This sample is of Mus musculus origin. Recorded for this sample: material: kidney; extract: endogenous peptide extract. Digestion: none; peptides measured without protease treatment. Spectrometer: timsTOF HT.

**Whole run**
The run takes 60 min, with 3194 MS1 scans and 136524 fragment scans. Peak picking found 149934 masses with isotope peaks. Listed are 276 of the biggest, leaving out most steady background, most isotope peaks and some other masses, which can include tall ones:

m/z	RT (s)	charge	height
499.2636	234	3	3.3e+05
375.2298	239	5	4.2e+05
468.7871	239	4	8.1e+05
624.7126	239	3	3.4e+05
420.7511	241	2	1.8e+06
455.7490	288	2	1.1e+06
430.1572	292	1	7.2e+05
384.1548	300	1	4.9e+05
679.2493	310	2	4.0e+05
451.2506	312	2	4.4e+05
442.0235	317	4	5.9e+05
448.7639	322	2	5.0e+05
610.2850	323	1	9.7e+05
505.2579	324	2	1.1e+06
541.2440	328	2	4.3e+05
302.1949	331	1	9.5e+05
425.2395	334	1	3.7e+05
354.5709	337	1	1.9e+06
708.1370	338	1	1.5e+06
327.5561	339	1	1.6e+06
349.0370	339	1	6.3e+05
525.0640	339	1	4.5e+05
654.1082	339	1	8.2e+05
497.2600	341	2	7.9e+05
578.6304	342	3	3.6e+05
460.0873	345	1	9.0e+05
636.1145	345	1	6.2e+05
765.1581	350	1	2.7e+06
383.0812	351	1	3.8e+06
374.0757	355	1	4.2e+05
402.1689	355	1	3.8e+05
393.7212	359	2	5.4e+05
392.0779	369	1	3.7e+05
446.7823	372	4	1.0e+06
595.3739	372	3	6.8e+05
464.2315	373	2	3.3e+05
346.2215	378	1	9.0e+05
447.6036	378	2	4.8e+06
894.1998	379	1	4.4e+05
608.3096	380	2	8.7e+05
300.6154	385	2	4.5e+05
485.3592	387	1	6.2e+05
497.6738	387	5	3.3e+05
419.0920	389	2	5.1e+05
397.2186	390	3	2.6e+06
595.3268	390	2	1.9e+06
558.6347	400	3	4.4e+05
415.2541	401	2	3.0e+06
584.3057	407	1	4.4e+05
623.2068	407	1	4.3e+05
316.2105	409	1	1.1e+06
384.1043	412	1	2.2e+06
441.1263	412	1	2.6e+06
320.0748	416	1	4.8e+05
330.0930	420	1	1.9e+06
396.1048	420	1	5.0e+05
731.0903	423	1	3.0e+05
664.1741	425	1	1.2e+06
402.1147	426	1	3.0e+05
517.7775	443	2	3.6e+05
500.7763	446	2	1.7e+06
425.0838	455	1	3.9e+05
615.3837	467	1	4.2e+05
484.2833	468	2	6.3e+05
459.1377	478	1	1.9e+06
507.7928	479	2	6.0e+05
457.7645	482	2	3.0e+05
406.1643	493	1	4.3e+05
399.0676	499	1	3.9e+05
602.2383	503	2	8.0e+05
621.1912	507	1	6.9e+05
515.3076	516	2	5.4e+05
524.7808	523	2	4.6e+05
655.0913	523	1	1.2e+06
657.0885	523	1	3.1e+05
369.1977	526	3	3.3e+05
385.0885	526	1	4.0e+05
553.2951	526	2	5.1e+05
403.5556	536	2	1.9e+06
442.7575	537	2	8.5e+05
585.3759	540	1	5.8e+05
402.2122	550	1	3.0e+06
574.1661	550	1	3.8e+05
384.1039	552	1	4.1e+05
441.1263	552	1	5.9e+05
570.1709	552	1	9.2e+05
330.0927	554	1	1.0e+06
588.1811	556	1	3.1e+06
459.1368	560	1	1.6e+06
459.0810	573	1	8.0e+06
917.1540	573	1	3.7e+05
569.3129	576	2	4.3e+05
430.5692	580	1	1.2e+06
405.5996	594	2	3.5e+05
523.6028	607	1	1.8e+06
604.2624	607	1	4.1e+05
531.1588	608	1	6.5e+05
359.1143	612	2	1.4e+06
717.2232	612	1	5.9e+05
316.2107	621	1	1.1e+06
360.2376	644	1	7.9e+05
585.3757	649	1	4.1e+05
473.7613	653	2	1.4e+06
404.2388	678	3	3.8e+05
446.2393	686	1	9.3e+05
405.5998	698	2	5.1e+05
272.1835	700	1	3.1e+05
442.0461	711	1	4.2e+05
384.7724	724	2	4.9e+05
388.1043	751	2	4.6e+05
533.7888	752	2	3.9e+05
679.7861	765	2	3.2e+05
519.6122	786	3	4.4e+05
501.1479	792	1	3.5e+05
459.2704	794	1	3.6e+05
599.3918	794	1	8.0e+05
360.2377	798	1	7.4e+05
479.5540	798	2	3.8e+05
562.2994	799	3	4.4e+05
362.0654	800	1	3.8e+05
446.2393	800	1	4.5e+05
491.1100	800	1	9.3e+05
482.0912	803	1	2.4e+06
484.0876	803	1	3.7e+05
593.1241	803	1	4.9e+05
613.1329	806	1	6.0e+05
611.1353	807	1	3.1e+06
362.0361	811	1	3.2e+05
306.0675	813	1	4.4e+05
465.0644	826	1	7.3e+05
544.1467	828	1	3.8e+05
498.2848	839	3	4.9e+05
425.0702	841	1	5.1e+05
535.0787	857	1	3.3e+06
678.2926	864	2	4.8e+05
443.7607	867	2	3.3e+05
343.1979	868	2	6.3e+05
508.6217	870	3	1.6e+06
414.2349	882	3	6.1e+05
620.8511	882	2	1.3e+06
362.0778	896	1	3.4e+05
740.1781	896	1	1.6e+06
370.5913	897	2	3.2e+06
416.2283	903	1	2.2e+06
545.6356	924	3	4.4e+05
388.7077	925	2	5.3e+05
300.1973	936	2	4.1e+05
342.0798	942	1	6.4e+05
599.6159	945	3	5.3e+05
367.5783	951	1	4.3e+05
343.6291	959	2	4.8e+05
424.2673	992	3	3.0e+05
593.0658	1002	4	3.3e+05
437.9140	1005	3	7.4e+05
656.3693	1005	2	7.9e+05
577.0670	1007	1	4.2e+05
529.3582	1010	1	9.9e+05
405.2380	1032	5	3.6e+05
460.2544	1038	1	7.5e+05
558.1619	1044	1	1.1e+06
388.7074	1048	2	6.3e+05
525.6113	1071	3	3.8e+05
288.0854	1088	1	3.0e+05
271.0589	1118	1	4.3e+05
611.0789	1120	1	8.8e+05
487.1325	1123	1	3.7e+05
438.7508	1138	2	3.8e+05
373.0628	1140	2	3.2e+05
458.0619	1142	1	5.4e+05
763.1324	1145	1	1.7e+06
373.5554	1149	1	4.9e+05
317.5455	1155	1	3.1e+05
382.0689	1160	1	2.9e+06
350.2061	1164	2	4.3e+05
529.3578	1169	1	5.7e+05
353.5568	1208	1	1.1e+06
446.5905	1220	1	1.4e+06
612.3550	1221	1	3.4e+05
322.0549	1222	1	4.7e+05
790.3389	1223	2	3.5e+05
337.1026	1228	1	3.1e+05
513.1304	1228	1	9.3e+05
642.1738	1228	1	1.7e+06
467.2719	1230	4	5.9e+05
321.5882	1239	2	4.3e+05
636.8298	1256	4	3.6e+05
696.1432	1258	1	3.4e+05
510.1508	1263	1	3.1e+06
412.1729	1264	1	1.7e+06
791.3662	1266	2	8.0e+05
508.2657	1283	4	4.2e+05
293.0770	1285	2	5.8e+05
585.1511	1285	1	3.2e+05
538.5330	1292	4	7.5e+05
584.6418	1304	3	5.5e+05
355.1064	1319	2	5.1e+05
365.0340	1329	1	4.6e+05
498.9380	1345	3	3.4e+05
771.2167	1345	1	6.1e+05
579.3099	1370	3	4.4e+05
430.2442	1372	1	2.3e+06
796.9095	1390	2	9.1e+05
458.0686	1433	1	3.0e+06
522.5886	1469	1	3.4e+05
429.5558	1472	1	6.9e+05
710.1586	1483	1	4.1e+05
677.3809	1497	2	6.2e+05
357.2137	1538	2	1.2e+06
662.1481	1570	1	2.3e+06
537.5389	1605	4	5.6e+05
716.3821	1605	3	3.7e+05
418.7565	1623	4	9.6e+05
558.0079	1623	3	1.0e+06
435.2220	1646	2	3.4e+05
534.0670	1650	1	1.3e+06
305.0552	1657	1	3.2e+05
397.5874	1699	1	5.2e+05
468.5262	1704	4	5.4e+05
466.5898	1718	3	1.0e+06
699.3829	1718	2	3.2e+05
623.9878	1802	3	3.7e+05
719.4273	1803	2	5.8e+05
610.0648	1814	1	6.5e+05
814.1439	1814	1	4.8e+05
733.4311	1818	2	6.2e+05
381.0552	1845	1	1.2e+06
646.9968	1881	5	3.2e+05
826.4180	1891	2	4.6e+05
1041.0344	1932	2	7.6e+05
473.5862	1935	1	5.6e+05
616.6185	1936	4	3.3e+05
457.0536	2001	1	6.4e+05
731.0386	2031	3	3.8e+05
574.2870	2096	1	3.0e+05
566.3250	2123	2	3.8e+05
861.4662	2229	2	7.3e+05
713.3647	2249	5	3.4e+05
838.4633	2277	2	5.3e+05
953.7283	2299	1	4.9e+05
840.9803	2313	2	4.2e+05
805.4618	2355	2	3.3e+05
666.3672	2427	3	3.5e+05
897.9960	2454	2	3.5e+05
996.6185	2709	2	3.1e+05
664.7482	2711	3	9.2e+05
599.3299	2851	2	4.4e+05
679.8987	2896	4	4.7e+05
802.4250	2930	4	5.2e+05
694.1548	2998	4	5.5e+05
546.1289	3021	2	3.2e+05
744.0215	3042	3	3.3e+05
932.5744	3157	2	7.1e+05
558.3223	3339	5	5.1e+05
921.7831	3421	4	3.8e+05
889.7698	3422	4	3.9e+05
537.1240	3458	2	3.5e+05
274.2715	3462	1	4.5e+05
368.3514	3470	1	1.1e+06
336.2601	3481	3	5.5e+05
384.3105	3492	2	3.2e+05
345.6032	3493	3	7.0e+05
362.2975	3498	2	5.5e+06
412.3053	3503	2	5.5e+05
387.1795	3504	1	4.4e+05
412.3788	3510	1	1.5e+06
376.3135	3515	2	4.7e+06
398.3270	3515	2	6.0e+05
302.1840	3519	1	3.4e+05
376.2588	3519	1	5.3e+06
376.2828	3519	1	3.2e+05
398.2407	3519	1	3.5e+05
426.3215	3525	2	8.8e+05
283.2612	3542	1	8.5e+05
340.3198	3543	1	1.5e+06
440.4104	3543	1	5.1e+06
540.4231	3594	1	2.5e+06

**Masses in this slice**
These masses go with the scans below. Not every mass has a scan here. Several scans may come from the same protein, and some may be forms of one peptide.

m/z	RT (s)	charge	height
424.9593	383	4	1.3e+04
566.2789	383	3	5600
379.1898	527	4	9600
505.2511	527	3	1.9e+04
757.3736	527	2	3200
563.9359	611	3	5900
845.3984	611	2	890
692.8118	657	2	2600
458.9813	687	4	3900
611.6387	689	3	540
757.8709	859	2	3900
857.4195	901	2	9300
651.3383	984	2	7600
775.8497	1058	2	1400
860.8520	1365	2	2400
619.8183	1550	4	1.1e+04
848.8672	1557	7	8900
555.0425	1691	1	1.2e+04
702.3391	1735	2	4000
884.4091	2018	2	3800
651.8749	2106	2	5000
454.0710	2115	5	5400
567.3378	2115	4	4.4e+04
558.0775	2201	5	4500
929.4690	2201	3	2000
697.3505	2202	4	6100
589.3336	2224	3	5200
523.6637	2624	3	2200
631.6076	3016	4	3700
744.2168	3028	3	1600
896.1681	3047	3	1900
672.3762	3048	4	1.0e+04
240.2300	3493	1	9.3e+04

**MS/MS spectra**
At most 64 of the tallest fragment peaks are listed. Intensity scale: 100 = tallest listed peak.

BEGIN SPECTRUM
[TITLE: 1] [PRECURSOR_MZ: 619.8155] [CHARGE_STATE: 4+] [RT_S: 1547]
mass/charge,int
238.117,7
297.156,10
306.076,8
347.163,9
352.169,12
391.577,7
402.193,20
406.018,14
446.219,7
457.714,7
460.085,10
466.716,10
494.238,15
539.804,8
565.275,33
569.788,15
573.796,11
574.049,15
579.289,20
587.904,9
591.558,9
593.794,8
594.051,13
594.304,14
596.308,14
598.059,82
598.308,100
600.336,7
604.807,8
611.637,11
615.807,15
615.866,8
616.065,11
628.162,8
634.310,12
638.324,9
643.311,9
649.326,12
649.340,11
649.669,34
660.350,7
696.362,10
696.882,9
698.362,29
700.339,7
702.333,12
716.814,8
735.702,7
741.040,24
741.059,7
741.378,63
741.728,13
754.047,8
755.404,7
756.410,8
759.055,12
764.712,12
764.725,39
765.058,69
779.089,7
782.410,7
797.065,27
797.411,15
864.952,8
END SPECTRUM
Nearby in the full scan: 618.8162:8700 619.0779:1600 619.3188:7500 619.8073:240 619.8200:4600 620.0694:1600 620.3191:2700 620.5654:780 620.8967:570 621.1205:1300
Shortlist: {"SPAQFLYRIDQPKETHAFGRD": "firm"}
Fragment assignments: 347.16 [y3 +GRD], 494.24 [y4 +F], 565.28 [y5 +A], 702.33 [y6 +H], 402.19 [y7²⁺ +T], 466.72 [y8²⁺ +E], 579.29 [y10²⁺ +PK], 643.31 [y11²⁺ +Q], 611.64 [y15³⁺], 649.34 [y16³⁺ +L], 698.36 [y17³⁺ +F], 741.04 [y18³⁺ +Q], 764.73 [y19³⁺ +A], 573.80 [y19⁴⁺], 797.07 [y20³⁺ +P], 598.06 [y20⁴⁺], 596.31 [b10²⁺], 660.35 [b11²⁺ +Q], 457.71 [y8-H2O²⁺], 634.31 [y11-H2O²⁺], 238.12 [b3-H2O], 297.16 [internal-PAQ], 574.05 [y19⁴⁺ 13C], 598.31 [y20⁴⁺ 13C], 741.38 [y18³⁺ 13C], 765.06 [y19³⁺ 13C]

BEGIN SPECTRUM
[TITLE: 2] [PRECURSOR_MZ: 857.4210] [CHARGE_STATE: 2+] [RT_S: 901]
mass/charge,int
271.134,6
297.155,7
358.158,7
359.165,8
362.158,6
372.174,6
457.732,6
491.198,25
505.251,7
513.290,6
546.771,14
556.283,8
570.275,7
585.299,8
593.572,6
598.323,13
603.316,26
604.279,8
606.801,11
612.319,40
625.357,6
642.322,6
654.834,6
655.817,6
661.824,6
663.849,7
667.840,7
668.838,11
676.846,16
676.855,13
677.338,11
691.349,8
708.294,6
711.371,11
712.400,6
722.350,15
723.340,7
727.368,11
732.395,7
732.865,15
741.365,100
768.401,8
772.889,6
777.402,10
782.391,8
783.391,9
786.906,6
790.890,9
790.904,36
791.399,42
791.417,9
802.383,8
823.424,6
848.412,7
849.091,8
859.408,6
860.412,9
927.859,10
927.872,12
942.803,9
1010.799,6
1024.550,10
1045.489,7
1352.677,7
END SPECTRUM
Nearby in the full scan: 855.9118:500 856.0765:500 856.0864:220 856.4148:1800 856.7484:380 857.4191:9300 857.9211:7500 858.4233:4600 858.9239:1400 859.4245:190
Shortlist: {"AQAPKGASGSGPTIEEVD": "firm"}
Fragment assignments: 362.16 [y3 +EVD], 491.20 [y4 +E], 604.28 [y5 +I], 802.38 [y7 +PT], 859.41 [y8 +G], 722.35 [y15²⁺], 711.37 [b8], 768.40 [b9 +G], 505.25 [b12²⁺ +SGP], 612.32 [b14²⁺ +TI], 1352.68 [b15 +E], 676.85 [b15²⁺], 741.37 [b16²⁺ +E], 790.90 [b17²⁺ +V], 546.77 [b13-H2O²⁺], 603.32 [b14-H2O²⁺], 667.84 [b15-H2O²⁺], 732.87 [b16-NH3²⁺], 782.39 [b17-NH3²⁺], 848.41 [p-H2O²⁺], 297.16 [internal-QAP], 358.16 [internal-EEV], 372.17 [internal-IEE], 570.28 [internal-PTIEE], 791.40 [b17²⁺ 13C]

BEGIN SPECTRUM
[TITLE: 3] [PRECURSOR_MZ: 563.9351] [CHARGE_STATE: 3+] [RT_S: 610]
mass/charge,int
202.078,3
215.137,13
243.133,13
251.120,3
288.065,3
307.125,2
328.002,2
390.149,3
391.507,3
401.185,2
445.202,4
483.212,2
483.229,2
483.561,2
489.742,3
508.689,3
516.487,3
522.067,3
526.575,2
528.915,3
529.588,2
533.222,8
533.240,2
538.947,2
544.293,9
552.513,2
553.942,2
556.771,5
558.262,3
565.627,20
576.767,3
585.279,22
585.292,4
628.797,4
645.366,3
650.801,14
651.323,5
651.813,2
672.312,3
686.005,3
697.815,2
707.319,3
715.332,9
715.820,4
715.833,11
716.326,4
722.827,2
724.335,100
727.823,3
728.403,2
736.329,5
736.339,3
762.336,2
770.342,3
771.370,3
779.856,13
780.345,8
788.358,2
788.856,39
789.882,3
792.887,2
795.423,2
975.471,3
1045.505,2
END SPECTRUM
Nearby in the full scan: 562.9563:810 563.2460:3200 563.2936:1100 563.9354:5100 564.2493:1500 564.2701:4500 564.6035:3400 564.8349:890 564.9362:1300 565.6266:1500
Shortlist: {"LEFMGHGKEKPENSS": "firm"}
Fragment assignments: 307.13 [y3 +NSS], 533.22 [y5 +PE], 975.47 [y9], 556.77 [y10²⁺ +H], 585.28 [y11²⁺ +G], 650.80 [y12²⁺ +M], 724.34 [y13²⁺ +F], 483.23 [y13³⁺], 788.86 [y14²⁺ +E], 243.13 [b2 +LE], 715.33 [b6], 792.89 [b14²⁺], 576.77 [y11-NH3²⁺], 715.82 [y13-NH3²⁺], 779.86 [y14-H2O²⁺], 780.35 [y14-NH3²⁺], 215.14 [a2], 558.26 [p-NH3³⁺], 483.56 [y13³⁺ 13C], 716.33 [y13-NH3²⁺ 13C]

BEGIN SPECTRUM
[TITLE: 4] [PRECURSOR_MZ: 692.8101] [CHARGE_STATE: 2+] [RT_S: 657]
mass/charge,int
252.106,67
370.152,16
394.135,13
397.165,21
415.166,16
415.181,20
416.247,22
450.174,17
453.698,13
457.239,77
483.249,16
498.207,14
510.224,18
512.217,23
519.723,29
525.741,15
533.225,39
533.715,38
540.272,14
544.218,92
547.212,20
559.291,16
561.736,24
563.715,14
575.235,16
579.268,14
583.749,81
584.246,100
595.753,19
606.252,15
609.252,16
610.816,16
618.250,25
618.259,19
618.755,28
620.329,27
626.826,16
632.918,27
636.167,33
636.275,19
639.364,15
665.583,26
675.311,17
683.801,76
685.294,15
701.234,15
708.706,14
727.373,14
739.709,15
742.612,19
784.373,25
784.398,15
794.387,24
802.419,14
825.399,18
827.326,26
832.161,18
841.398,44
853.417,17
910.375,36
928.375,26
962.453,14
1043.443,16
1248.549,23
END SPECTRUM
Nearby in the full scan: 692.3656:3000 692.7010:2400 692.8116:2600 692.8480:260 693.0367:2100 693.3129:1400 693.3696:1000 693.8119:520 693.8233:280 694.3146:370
Shortlist: {"HNYEGPETHTSL": "firm"}
Fragment assignments: 457.24 [y4], 784.37 [y7 +PET], 841.40 [y8 +G], 252.11 [b2 +HN], 415.17 [b3 +Y], 544.22 [b4 +E], 827.33 [b7 +GPE], 928.38 [b8 +T], 533.23 [b9²⁺ +H], 583.75 [b10²⁺ +T], 540.27 [y5-H2O], 397.17 [b3-H2O], 910.38 [b8-H2O], 575.24 [b10-NH3²⁺], 618.26 [b11-H2O²⁺], 618.76 [b11-NH3²⁺], 683.80 [p-H2O²⁺], 584.25 [b10²⁺ 13C]

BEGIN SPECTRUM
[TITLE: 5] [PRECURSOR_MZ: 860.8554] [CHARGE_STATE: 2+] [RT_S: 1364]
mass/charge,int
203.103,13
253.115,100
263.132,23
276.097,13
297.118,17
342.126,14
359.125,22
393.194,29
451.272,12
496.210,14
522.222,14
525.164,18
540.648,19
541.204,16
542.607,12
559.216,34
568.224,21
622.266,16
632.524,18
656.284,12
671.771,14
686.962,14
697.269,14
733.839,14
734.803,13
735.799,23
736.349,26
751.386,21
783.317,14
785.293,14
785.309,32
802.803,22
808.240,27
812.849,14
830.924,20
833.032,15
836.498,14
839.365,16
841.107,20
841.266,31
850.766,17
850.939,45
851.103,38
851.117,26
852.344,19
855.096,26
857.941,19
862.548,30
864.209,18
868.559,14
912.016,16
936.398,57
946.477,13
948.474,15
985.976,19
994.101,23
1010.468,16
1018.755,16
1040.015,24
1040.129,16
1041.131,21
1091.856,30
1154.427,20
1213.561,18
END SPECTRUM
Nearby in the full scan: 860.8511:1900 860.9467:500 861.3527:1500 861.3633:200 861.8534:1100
Shortlist: {"WQEDPEPEDENVYA": "tentative"}
Fragment assignments: 253.12 [y2 +YA], 936.40 [y8], 559.22 [b4], 785.31 [b6 +PE], 541.20 [b4-H2O], 852.34 [p-NH3²⁺]

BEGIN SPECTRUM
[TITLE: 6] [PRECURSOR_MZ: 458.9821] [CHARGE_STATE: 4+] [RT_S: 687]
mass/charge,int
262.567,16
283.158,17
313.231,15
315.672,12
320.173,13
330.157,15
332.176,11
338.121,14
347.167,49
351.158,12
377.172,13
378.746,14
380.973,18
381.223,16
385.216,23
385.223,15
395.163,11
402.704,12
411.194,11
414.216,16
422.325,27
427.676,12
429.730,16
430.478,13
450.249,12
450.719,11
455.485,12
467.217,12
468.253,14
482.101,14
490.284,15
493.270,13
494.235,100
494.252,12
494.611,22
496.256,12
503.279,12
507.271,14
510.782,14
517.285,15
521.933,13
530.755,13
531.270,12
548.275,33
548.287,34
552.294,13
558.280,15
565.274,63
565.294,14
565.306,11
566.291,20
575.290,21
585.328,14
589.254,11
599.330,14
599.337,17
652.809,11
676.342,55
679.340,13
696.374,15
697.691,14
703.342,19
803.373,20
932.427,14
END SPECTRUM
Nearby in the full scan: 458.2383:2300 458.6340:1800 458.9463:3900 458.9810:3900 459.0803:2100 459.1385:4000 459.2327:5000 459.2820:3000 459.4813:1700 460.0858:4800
Relative to scan 1, this peptide measures about 643.33 Da lighter. Recurring here: that scan's y3, y4 and y5.
Shortlist: {"YRIDQPKETHAFGRD": "firm"}
Fragment assignments: 347.17 [y3 +GRD], 494.24 [y4 +F], 565.27 [y5 +A], 803.37 [y7 +TH], 932.43 [y8 +E], 530.76 [y9²⁺ +K], 320.17 [b2 +YR], 548.29 [b4 +ID], 676.34 [b5 +Q], 566.29 [b9²⁺], 496.26 [b12³⁺ +HAF], 330.16 [b5-NH3²⁺], 385.22 [internal-RID]

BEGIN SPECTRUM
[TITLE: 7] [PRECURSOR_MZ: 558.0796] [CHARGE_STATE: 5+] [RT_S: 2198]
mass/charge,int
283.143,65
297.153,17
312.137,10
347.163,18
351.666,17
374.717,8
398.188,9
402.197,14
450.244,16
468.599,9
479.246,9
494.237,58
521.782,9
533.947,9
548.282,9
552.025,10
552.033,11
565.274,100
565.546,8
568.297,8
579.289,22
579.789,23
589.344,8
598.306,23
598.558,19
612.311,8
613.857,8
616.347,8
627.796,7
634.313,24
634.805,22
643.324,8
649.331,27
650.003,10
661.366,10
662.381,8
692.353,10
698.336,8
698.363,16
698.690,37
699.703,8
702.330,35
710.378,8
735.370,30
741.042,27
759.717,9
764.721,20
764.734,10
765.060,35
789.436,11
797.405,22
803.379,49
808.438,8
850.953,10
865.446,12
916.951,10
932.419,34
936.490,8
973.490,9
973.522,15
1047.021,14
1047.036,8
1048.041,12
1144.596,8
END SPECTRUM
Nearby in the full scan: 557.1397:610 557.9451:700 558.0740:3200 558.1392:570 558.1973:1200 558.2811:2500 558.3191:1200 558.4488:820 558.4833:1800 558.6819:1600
Relative to scan 1, this peptide measures about 310.13 Da heavier. Shared peaks include scan 1's y6, y7²⁺, y10²⁺, y11²⁺, y16³⁺, y17³⁺, y18³⁺ and y19³⁺.
Shortlist: {"YFSPAQFLYRIDQPKETHAFGRD": "firm"}
Fragment assignments: 347.16 [y3 +GRD], 494.24 [y4 +F], 565.27 [y5 +A], 283.14 [y5²⁺], 702.33 [y6 +H], 351.67 [y6²⁺], 803.38 [y7 +T], 402.20 [y7²⁺], 932.42 [y8 +E], 579.29 [y10²⁺ +PK], 643.32 [y11²⁺ +Q], 916.95 [y15²⁺], 973.49 [y16²⁺ +L], 649.33 [y16³⁺], 1047.04 [y17²⁺ +F], 698.36 [y17³⁺], 741.04 [y18³⁺ +Q], 764.72 [y19³⁺ +A], 765.06 [b19³⁺], 634.31 [y11-H2O²⁺], 634.81 [y11-NH3²⁺], 297.15 [internal-PAQ], 548.28 [internal-YRID], 579.79 [y10²⁺ 13C]

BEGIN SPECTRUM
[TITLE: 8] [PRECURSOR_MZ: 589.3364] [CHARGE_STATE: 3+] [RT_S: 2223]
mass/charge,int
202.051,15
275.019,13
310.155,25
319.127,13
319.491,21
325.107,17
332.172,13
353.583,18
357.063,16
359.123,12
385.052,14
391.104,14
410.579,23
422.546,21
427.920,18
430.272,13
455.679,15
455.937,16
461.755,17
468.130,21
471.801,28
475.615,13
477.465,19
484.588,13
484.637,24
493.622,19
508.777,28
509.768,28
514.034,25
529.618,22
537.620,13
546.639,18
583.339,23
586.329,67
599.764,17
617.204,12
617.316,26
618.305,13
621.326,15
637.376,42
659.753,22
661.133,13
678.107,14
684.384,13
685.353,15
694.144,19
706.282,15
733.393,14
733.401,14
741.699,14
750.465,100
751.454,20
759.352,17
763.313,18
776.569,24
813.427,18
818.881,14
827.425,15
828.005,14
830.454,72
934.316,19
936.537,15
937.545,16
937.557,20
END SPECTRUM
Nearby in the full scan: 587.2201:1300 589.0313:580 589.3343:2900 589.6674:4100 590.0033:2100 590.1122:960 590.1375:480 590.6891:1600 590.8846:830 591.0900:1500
Shortlist: {"ARLQPALWPFPRSVQ": "good"}
Fragment assignments: 586.33 [y5], 733.40 [y6 +F], 830.45 [y7 +P], 508.78 [y8²⁺ +W], 637.38 [b6], 750.47 [b7 +L], 936.54 [b8 +W], 813.43 [y7-NH3], 583.34 [p-H2O³⁺], 684.38 [internal-PFPRSV], 937.55 [b8 13C]

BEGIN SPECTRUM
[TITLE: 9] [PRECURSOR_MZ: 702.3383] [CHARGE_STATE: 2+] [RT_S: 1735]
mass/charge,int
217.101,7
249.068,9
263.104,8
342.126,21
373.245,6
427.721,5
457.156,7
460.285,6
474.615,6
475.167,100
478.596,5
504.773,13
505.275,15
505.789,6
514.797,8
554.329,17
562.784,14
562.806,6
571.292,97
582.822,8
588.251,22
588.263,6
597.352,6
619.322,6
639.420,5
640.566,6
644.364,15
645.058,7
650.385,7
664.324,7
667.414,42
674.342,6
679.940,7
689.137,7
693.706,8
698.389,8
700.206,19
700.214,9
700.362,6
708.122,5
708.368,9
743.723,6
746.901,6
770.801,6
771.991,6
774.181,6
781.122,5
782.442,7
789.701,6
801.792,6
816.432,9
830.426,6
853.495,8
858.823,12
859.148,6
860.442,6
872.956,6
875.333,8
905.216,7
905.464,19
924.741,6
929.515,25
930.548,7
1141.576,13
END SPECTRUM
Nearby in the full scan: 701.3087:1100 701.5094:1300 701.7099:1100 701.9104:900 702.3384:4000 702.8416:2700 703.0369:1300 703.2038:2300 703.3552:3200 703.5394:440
Shortlist: {"FDPSKIQLPEDD": "good"}
Fragment assignments: 249.07 [y2 +DD], 475.17 [y4 +PE], 588.25 [y5 +L], 1141.58 [y10], 571.29 [y10²⁺], 263.10 [b2 +FD], 816.43 [b7], 929.52 [b8 +L], 457.16 [y4-H2O], 562.78 [y10-NH3²⁺], 504.77 [b9-H2O²⁺], 505.28 [b9-NH3²⁺], 554.33 [internal-PSKIQ], 667.41 [internal-PSKIQL]

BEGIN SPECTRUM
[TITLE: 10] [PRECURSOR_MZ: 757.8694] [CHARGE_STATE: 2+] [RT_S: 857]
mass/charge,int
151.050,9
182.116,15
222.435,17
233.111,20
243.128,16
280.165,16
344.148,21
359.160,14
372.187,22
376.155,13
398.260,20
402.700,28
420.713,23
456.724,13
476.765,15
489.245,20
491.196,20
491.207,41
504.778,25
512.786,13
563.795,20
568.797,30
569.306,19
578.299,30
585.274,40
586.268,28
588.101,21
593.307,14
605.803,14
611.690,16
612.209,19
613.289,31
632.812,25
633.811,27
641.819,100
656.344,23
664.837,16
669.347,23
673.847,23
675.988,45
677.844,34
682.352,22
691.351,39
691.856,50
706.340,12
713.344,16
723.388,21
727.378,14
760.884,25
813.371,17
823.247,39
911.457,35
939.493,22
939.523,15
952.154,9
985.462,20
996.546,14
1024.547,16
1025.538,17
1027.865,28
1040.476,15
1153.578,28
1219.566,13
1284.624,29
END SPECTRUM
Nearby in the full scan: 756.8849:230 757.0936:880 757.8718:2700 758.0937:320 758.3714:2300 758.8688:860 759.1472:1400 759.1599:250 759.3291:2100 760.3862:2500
Relative to scan 2, the neutral mass is about 199.10 Da lighter. Recurring here: scan 2's y4. Shifted by that mass, divided by the ion's charge: scan 2's b9 to 569.31 (b7 here), b15 to 1153.58 (b13 here), b16²⁺ to 641.82 (b14²⁺ here), b17²⁺ to 691.35 (b15²⁺ here).
Shortlist: {"APKGASGSGPTIEEVD": "firm"}
Fragment assignments: 233.11 [y2 +VD], 491.20 [y4 +EE], 569.31 [b7], 656.34 [b8 +S], 713.34 [b9 +G], 911.46 [b11 +PT], 1024.55 [b12 +I], 1153.58 [b13 +E], 641.82 [b14²⁺ +E], 691.35 [b15²⁺ +V], 344.15 [y3-H2O], 586.27 [y5-H2O], 985.46 [y10-H2O], 280.17 [b3-NH3], 632.81 [b14-H2O²⁺], 682.35 [b15-H2O²⁺], 996.55 [a12], 669.35 [internal-PTIEEV], 691.86 [b15²⁺ 13C]

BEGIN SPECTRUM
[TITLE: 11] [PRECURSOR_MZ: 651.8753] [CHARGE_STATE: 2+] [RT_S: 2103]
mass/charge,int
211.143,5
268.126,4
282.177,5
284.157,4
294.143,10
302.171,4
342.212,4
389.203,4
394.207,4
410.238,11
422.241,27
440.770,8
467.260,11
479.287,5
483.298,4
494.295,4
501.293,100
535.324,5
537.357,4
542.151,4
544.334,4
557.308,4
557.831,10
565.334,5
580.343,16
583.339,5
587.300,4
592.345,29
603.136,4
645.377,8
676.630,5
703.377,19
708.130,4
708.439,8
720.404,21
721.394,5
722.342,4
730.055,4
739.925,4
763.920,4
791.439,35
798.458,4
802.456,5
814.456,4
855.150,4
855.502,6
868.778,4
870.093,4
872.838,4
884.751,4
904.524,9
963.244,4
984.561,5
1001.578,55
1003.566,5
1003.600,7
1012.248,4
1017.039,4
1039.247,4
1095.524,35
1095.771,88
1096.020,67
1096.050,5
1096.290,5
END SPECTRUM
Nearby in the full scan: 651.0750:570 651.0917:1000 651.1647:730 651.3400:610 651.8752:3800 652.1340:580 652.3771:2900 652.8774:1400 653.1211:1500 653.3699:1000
Shortlist: {"TSLPLAQGIKFQ": "firm"}
Fragment assignments: 294.14 [y2 +FQ], 422.24 [y3 +K], 535.32 [y4 +I], 592.35 [y5 +G], 720.40 [y6 +Q], 791.44 [y7 +A], 904.52 [y8 +L], 1001.58 [y9 +P], 501.29 [y9²⁺], 557.83 [y10²⁺ +L], 302.17 [b3 +TSL], 583.34 [b6 +PLA], 703.38 [y6-NH3], 284.16 [b3-H2O], 494.30 [b5-H2O], 565.33 [b6-H2O], 211.14 [internal-LP], 410.24 [internal-PLAQ], 467.26 [internal-PLAQG], 580.34 [internal-PLAQGI]

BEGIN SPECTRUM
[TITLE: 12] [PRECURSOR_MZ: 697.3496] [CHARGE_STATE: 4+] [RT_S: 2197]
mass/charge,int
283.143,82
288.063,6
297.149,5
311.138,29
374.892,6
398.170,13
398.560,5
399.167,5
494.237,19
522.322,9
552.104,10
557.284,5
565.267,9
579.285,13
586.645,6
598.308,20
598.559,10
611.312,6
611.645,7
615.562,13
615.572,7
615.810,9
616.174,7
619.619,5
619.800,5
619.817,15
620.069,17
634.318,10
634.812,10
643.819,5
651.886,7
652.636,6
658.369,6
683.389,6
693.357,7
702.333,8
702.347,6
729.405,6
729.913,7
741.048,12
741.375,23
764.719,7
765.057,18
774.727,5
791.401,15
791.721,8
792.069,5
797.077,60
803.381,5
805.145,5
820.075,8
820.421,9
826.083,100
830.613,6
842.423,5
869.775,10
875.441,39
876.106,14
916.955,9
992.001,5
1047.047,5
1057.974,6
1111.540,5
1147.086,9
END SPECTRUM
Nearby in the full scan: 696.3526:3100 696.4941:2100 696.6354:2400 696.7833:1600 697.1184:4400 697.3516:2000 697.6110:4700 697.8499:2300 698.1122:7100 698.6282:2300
The same neutral mass as scan 7, in a different charge state and at about the same time. The peaks in common include that scan's y5²⁺, y6, y7, y10²⁺, y15²⁺, y17²⁺, y18³⁺ and y19³⁺.
Shortlist: {"YFSPAQFLYRIDQPKETHAFGRD": "firm"}
Fragment assignments: 494.24 [y4], 565.27 [y5 +A], 283.14 [y5²⁺], 702.33 [y6 +H], 803.38 [y7 +T], 579.29 [y10²⁺ +PKE], 557.28 [y14³⁺], 916.96 [y15²⁺ +Y], 611.65 [y15³⁺], 1047.05 [y17²⁺ +FL], 741.05 [y18³⁺ +Q], 764.72 [y19³⁺ +A], 797.08 [y20³⁺ +P], 826.08 [y21³⁺ +S], 619.82 [y21⁴⁺], 311.14 [b2 +YF], 398.17 [b3 +S], 1111.54 [b18²⁺], 741.38 [b18³⁺], 1147.09 [b19²⁺ +A], 765.06 [b19³⁺], 634.32 [y11-H2O²⁺], 634.81 [y11-NH3²⁺], 620.07 [y21⁴⁺ 13C]

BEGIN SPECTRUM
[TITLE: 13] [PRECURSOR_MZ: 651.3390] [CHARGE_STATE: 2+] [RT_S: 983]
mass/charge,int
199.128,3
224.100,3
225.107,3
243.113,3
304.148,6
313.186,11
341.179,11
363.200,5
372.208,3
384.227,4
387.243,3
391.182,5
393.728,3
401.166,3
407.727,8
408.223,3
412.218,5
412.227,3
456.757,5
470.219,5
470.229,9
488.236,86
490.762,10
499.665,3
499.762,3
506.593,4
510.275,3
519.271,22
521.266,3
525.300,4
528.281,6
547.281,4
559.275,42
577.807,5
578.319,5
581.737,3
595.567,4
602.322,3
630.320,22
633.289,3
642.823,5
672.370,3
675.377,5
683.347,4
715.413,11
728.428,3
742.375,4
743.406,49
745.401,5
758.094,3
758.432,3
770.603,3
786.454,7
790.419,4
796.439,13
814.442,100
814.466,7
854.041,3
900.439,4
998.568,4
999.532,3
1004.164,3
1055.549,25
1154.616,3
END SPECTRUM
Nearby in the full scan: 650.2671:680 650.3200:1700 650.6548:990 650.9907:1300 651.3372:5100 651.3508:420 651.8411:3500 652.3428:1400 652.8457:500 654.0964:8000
Shortlist: {"ESSRAVIAPSGVE": "firm"}
Fragment assignments: 304.15 [y3 +GVE], 391.18 [y4 +S], 488.24 [y5 +P], 559.28 [y6 +A], 672.37 [y7 +I], 998.57 [y10 +RAV], 630.32 [b6], 743.41 [b7 +I], 372.21 [b7²⁺], 814.44 [b8 +A], 407.73 [b8²⁺], 499.76 [b10²⁺ +PS], 1055.55 [b11 +G], 528.28 [b11²⁺], 1154.62 [b12 +V], 577.81 [b12²⁺], 470.23 [y5-H2O], 363.20 [b7-H2O²⁺], 796.44 [b8-H2O], 490.76 [b10-H2O²⁺], 519.27 [b11-H2O²⁺], 602.32 [a6], 715.41 [a7], 642.82 [p-NH3²⁺]

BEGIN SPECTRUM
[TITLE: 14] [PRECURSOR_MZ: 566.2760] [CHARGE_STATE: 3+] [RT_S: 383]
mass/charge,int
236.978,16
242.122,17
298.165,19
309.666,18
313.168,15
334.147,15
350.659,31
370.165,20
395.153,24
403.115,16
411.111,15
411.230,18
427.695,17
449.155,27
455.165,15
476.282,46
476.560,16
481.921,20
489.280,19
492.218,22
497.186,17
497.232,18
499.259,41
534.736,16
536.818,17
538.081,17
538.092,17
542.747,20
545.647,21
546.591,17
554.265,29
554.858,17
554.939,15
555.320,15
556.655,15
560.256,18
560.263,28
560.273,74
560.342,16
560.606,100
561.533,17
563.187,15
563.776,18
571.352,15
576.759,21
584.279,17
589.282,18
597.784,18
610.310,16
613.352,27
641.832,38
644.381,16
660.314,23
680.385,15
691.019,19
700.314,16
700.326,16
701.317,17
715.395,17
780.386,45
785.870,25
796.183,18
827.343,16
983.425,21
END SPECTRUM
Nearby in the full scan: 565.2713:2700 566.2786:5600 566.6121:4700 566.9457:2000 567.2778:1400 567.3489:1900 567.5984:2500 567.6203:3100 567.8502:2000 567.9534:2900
Shortlist: {"RHNYEGPETHTSLR": "good"}
Fragment assignments: 476.28 [y4], 613.35 [y5 +H], 499.26 [y9²⁺], 563.78 [y10²⁺ +E], 700.31 [b5], 350.66 [b5²⁺], 427.70 [b7²⁺ +GP], 983.43 [b8 +E], 492.22 [b8²⁺], 542.75 [b9²⁺ +T], 298.17 [y5-H2O²⁺], 370.17 [b6-H2O²⁺], 560.27 [p-H2O³⁺], 560.61 [p-NH3³⁺]

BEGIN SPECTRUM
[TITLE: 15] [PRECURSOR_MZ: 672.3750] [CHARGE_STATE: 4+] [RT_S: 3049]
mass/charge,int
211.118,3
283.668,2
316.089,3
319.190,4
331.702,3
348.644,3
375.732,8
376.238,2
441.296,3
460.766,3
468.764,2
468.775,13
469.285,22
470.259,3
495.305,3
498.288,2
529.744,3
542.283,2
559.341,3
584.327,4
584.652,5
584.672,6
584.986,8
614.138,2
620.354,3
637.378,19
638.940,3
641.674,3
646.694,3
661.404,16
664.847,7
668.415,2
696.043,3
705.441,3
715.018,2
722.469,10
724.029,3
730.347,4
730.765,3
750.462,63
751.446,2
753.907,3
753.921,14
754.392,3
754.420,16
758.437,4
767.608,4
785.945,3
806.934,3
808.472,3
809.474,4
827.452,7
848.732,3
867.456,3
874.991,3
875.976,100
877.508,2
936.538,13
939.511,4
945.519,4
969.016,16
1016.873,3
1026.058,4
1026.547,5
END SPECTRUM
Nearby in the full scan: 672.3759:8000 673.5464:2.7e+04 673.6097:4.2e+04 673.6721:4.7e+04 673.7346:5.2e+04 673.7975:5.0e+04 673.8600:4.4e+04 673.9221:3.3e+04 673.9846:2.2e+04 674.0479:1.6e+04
Compared with scan 8, the neutral mass is about 920.48 Da heavier. Shared peaks include scan 8's b6, b7 and b8. Moved by the same mass, divided by the ion's charge: scan 8's y8²⁺ to 969.02 (y15²⁺ here).
Shortlist: {"ARLQPALWPFPRSVQMFPRLLY": "good"}
Fragment assignments: 661.40 [y5], 808.47 [y6 +F], 939.51 [y7 +M], 470.26 [y7²⁺], 753.92 [y12²⁺], 827.45 [y13²⁺ +F], 875.98 [y14²⁺ +P], 584.33 [y14³⁺], 969.02 [y15²⁺ +W], 469.29 [b4], 637.38 [b6 +PA], 319.19 [b6²⁺], 750.46 [b7 +L], 375.73 [b7²⁺], 936.54 [b8 +W], 468.78 [b8²⁺], 867.46 [y14-NH3²⁺], 211.12 [b2-NH3], 620.35 [b6-NH3], 441.30 [a4], 722.47 [a7], 495.31 [internal-RLQP], 754.42 [y12²⁺ 13C]

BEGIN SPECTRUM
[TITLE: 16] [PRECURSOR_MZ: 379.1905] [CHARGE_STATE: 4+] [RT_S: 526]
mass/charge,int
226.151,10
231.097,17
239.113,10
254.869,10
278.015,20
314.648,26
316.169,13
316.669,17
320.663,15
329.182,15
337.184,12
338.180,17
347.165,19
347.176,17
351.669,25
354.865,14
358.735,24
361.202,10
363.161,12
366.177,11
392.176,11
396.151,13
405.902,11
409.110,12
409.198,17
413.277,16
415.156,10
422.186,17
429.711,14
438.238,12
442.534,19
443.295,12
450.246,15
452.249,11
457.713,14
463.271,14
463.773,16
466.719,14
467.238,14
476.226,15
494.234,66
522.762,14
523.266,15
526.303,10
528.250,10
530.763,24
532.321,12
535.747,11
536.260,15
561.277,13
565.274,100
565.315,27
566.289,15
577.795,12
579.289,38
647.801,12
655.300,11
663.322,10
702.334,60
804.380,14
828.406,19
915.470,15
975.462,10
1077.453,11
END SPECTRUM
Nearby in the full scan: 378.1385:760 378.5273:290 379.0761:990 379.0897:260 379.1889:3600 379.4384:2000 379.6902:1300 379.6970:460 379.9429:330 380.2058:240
Relative to scan 6, the neutral mass is about 319.17 Da lighter. Recurring here: scan 6's y3, y4, y5 and y9²⁺.
Shortlist: {"IDQPKETHAFGRD": "firm"}
Fragment assignments: 347.17 [y3 +GRD], 494.23 [y4 +F], 565.27 [y5 +A], 702.33 [y6 +H], 351.67 [y6²⁺], 466.72 [y8²⁺ +ET], 530.76 [y9²⁺ +K], 579.29 [y10²⁺ +P], 476.23 [y4-H2O], 239.11 [y4-NH3²⁺], 457.71 [y8-H2O²⁺], 347.18 [b6-H2O²⁺], 329.18 [a3]

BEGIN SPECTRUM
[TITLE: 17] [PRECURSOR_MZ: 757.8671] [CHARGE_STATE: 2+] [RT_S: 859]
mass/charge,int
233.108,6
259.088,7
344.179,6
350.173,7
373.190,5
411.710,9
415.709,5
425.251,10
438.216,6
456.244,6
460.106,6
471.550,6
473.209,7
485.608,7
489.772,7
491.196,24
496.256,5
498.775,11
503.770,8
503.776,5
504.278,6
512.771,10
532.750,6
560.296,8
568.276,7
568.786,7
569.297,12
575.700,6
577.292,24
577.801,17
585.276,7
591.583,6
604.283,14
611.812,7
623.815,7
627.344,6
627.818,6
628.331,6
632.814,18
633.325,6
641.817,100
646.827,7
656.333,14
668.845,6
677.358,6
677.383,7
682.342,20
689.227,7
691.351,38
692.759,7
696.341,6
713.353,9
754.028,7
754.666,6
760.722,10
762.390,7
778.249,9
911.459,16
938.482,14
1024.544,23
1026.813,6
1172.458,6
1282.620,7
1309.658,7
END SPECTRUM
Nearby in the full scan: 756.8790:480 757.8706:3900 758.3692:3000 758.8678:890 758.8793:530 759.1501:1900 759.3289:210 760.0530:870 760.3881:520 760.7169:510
Same precursor as scan 10 and at about the same time. Shared peaks include scan 10's b7, b8, b9, b11, b12, b14²⁺, b15²⁺ and y4.
Shortlist: {"APKGASGSGPTIEEVD": "firm"}
Fragment assignments: 491.20 [y4], 604.28 [y5 +I], 425.25 [b5], 569.30 [b7 +SG], 656.33 [b8 +S], 713.35 [b9 +G], 911.46 [b11 +PT], 1024.54 [b12 +I], 512.77 [b12²⁺], 577.29 [b13²⁺ +E], 1282.62 [b14 +E], 641.82 [b14²⁺], 691.35 [b15²⁺ +V], 696.34 [b9-NH3], 503.77 [b12-H2O²⁺], 568.79 [b13-NH3²⁺], 632.81 [b14-H2O²⁺], 682.34 [b15-H2O²⁺], 344.18 [internal-TIE]

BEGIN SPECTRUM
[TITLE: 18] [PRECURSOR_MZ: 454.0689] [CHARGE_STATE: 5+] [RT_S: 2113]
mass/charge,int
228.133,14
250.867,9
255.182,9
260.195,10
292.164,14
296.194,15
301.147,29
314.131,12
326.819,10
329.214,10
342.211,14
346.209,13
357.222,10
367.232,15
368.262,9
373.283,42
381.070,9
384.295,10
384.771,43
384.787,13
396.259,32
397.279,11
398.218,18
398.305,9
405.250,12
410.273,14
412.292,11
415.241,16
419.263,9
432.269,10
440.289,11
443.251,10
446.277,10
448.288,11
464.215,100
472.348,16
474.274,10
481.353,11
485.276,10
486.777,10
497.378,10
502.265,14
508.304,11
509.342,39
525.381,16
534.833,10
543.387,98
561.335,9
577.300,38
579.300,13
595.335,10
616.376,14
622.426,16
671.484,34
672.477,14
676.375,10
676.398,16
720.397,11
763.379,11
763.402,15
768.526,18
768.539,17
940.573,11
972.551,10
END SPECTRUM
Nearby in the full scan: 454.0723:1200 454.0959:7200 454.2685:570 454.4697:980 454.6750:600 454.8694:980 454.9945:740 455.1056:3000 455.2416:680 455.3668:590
Shortlist: {"MKLYSLSVLYKGDPKAVLLK": "good"}
Fragment assignments: 260.20 [y2 +LK], 373.28 [y3 +L], 472.35 [y4 +V], 543.39 [y5 +A], 671.48 [y6 +K], 768.54 [y7 +P], 384.77 [y7²⁺], 940.57 [y9 +GD], 534.83 [y10²⁺ +K], 616.38 [y11²⁺ +Y], 396.26 [internal-PKAV], 397.28 [internal-AVLL], 405.25 [internal-KLY], 412.29 [internal-KAVL], 464.22 [internal-YKGD], 509.34 [internal-PKAVL], 622.43 [internal-PKAVLL]

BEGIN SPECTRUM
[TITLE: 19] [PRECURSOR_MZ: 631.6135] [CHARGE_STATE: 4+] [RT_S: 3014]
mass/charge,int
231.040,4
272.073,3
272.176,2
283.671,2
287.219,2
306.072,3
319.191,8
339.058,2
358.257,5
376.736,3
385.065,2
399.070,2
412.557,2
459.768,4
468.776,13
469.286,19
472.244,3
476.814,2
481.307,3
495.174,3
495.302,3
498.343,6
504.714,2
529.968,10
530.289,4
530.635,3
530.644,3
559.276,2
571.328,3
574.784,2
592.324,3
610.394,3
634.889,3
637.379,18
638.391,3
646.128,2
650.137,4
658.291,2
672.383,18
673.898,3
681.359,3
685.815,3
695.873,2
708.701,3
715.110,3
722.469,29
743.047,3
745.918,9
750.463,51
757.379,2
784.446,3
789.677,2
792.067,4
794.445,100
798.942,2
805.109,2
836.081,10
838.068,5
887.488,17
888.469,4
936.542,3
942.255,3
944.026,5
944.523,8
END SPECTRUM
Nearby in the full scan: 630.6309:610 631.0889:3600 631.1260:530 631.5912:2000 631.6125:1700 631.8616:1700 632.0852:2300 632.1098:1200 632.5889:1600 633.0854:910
Compared with scan 15, the neutral mass is about 163.05 Da lighter. Shared peaks include scan 15's b4, b6, b6²⁺, b7, b8 and b8²⁺. Shifted by that mass, divided by the ion's charge: scan 15's y12²⁺ to 672.38 (y11²⁺ here), y13²⁺ to 745.92 (y12²⁺ here), y14²⁺ to 794.45 (y13²⁺ here), y14³⁺ to 529.97 (y13³⁺ here), y15²⁺ to 887.49 (y14²⁺ here).
Shortlist: {"ARLQPALWPFPRSVQMFPRLL": "good"}
Fragment assignments: 498.34 [y4], 672.38 [y11²⁺], 745.92 [y12²⁺ +F], 794.45 [y13²⁺ +P], 529.97 [y13³⁺], 887.49 [y14²⁺ +W], 944.03 [y15²⁺ +L], 469.29 [b4], 283.67 [b5²⁺ +P], 637.38 [b6 +A], 319.19 [b6²⁺], 750.46 [b7 +L], 936.54 [b8 +W], 468.78 [b8²⁺], 481.31 [y4-NH3], 459.77 [b8-H2O²⁺], 722.47 [a7], 495.30 [internal-RLQP], 944.52 [y15²⁺ 13C]

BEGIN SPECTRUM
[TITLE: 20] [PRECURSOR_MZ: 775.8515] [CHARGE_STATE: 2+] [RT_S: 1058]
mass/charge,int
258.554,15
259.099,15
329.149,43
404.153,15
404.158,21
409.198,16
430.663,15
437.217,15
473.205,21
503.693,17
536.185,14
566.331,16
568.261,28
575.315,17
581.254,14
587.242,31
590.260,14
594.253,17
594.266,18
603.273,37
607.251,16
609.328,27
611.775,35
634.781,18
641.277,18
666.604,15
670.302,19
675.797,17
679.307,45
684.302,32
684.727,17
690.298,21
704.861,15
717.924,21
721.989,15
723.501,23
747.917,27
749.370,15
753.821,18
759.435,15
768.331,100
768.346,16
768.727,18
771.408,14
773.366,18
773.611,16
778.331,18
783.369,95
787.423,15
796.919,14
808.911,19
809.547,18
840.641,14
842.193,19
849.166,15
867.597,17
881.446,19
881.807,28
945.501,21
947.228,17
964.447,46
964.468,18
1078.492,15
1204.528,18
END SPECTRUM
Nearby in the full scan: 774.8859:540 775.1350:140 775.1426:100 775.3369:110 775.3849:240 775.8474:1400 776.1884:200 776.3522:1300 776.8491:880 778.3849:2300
Shortlist: {"TASEHNQPVNGSYF": "good"}
Fragment assignments: 329.15 [y2 +YF], 473.21 [y4 +GS], 587.24 [y5 +N], 783.37 [y7 +PV], 768.33 [b7], 964.45 [b9 +PV], 1078.49 [b10 +N], 568.26 [b11²⁺ +G], 611.78 [b12²⁺ +S], 1204.53 [b12-H2O], 603.27 [b12-NH3²⁺], 684.30 [b13-H2O²⁺]

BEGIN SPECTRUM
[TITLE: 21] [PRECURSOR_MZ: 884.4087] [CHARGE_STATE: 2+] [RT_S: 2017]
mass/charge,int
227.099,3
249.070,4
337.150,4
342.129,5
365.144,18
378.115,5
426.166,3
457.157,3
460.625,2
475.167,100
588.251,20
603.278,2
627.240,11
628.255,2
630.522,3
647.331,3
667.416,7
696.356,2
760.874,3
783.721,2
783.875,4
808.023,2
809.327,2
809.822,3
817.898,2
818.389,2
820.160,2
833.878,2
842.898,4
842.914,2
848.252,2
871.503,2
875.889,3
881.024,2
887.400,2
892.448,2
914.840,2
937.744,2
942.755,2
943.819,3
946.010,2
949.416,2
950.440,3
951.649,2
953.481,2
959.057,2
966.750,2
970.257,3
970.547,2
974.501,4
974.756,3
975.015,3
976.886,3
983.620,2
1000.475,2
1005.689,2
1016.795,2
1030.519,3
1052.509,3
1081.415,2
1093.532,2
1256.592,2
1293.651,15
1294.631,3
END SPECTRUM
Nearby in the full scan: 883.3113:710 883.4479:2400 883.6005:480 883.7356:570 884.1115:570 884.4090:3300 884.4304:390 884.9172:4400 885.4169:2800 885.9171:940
Against scan 9, the neutral mass is about 364.14 Da heavier. The peaks in common include that scan's y2, y4 and y5. Moved by the same mass: that scan's b2 to 627.24 (b5 here), b8 to 1293.65 (b11 here).
Shortlist: {"SNYFDPSKIQLPEDD": "firm"}
Fragment assignments: 249.07 [y2 +DD], 378.12 [y3 +E], 475.17 [y4 +P], 588.25 [y5 +L], 1256.59 [y11], 783.88 [y13²⁺ +YF], 365.14 [b3 +SNY], 627.24 [b5 +FD], 1052.51 [b9], 1293.65 [b11 +QL], 647.33 [b11²⁺], 817.90 [b14²⁺ +PED], 457.16 [y4-H2O], 337.15 [a3], 875.89 [p-NH3²⁺], 342.13 [internal-PED], 426.17 [internal-YFD], 667.42 [internal-PSKIQL]

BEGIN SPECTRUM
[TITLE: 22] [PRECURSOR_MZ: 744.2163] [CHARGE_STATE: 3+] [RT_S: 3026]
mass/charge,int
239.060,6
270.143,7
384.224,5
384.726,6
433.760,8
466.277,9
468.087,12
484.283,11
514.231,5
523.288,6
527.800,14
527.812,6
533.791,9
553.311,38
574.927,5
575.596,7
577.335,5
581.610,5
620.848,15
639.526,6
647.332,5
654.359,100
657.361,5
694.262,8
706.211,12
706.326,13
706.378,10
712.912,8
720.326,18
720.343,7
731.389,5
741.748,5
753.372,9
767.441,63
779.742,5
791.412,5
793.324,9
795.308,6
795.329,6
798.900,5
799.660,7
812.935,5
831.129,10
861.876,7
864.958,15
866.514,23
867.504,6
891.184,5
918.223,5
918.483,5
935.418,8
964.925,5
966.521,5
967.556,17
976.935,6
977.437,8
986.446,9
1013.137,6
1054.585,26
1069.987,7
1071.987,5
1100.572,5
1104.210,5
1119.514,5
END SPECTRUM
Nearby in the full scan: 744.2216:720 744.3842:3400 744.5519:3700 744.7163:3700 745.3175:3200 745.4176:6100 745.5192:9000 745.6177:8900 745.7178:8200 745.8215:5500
Shortlist: no reliable match

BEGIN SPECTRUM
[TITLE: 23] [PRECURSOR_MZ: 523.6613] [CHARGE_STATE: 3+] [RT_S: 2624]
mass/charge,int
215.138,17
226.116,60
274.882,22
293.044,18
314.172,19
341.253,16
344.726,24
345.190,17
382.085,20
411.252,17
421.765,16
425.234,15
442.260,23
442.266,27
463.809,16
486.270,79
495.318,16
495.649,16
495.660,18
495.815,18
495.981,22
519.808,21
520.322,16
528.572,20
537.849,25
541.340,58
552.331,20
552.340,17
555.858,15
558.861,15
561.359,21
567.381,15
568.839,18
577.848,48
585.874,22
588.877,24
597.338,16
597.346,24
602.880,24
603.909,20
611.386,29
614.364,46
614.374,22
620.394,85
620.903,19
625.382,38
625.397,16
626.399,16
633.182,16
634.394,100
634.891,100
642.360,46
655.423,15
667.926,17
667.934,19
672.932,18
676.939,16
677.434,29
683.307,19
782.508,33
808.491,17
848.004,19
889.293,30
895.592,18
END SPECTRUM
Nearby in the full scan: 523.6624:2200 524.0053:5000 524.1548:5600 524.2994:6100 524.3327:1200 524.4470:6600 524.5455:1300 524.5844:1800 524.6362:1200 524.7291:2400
Shortlist: {"EIAKVIKLPGAFILG": "tentative"}
Fragment assignments: 520.32 [y5], 314.17 [b3 +EIA], 442.27 [b4 +K], 541.34 [b5 +V], 782.51 [b7 +IK], 895.59 [b8 +L], 634.39 [b12²⁺], 555.86 [y11-NH3²⁺], 655.42 [y13-NH3²⁺], 425.23 [b4-NH3], 552.34 [b11-NH3²⁺], 625.38 [b12-H2O²⁺], 215.14 [a2], 486.27 [internal-PGAFI], 634.89 [b12²⁺ 13C]

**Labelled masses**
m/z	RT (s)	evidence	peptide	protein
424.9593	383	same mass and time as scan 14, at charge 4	RHNYEGPETHTSLR	H2-Ab1
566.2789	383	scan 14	RHNYEGPETHTSLR	H2-Ab1
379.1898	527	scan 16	IDQPKETHAFGRD	Ester hydrolase C11orf54 homolog (Q91V76)
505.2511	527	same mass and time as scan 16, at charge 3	IDQPKETHAFGRD	Ester hydrolase C11orf54 homolog (Q91V76)
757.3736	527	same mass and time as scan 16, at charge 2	IDQPKETHAFGRD	Ester hydrolase C11orf54 homolog (Q91V76)
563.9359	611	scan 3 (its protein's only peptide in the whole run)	LEFMGHGKEKPENSS	Triap1 (rests on one peptide)
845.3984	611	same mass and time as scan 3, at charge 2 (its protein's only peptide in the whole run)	LEFMGHGKEKPENSS	Triap1 (rests on one peptide)
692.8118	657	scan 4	HNYEGPETHTSL	H2-Ab1
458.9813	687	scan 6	YRIDQPKETHAFGRD	Ester hydrolase C11orf54 homolog (Q91V76)
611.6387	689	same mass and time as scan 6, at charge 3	YRIDQPKETHAFGRD	Ester hydrolase C11orf54 homolog (Q91V76)
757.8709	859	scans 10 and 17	APKGASGSGPTIEEVD	Hspa1a
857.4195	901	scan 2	AQAPKGASGSGPTIEEVD	Hspa1a
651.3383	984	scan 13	ESSRAVIAPSGVE	Ndufb11
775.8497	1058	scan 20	TASEHNQPVNGSYF	Ester hydrolase C11orf54 homolog (Q91V76)
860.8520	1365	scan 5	WQEDPEPEDENVYA (uncertain)	Ndufb11, if the peptide is right
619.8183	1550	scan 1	SPAQFLYRIDQPKETHAFGRD	Ester hydrolase C11orf54 homolog (Q91V76)
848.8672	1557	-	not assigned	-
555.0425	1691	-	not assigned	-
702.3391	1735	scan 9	FDPSKIQLPEDD	Ndufb11
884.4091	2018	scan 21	SNYFDPSKIQLPEDD	Ndufb11
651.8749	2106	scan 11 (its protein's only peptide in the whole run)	TSLPLAQGIKFQ	Aldh7a1 (rests on one peptide)
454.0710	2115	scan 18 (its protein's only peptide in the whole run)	MKLYSLSVLYKGDPKAVLLK	Ykt6 (rests on one peptide)
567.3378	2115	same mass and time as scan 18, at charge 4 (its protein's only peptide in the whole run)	MKLYSLSVLYKGDPKAVLLK	Ykt6 (rests on one peptide)
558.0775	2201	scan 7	YFSPAQFLYRIDQPKETHAFGRD	Ester hydrolase C11orf54 homolog (Q91V76)
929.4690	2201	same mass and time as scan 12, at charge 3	YFSPAQFLYRIDQPKETHAFGRD	Ester hydrolase C11orf54 homolog (Q91V76)
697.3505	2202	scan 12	YFSPAQFLYRIDQPKETHAFGRD	Ester hydrolase C11orf54 homolog (Q91V76)
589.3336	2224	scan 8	ARLQPALWPFPRSVQ	Hexb
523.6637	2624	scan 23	EIAKVIKLPGAFILG (uncertain)	Ester hydrolase C11orf54 homolog (Q91V76), if the peptide is right
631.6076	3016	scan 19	ARLQPALWPFPRSVQMFPRLL	Hexb
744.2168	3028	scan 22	not assigned	-
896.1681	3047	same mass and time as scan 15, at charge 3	ARLQPALWPFPRSVQMFPRLLY	Hexb
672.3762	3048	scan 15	ARLQPALWPFPRSVQMFPRLLY	Hexb
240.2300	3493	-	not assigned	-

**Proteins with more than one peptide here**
- Scans 1, 6, 7, 12, 16 and 20: 5 peptides of Ester hydrolase C11orf54 homolog (Q91V76). These scans cover residues 117-130 and 293-315 of its 315 residues. Scan 23 may belong here too.
- Scans 2, 10 and 17: 2 peptides of Heat shock 70 kDa protein 1A (Hspa1a, Q61696). These scans cover residues 624-641 of its 641 residues.
- Scans 4 and 14: 2 peptides of H-2 class II histocompatibility antigen, A beta chain (H2-Ab1, P14483). These scans cover residues 107-120 of its 265 residues.
- Scans 8, 15 and 19: 3 peptides of Beta-hexosaminidase subunit beta (Hexb, P20060). These scans cover residues 29-50 of its 536 residues.
- Scans 9, 13 and 21: 3 peptides of NADH dehydrogenase [ubiquinone] 1 beta subcomplex subunit 11, mitochondrial (Ndufb11, O09111). These scans cover residues 30-42 and 137-151 of its 151 residues. Scan 5 may belong here too.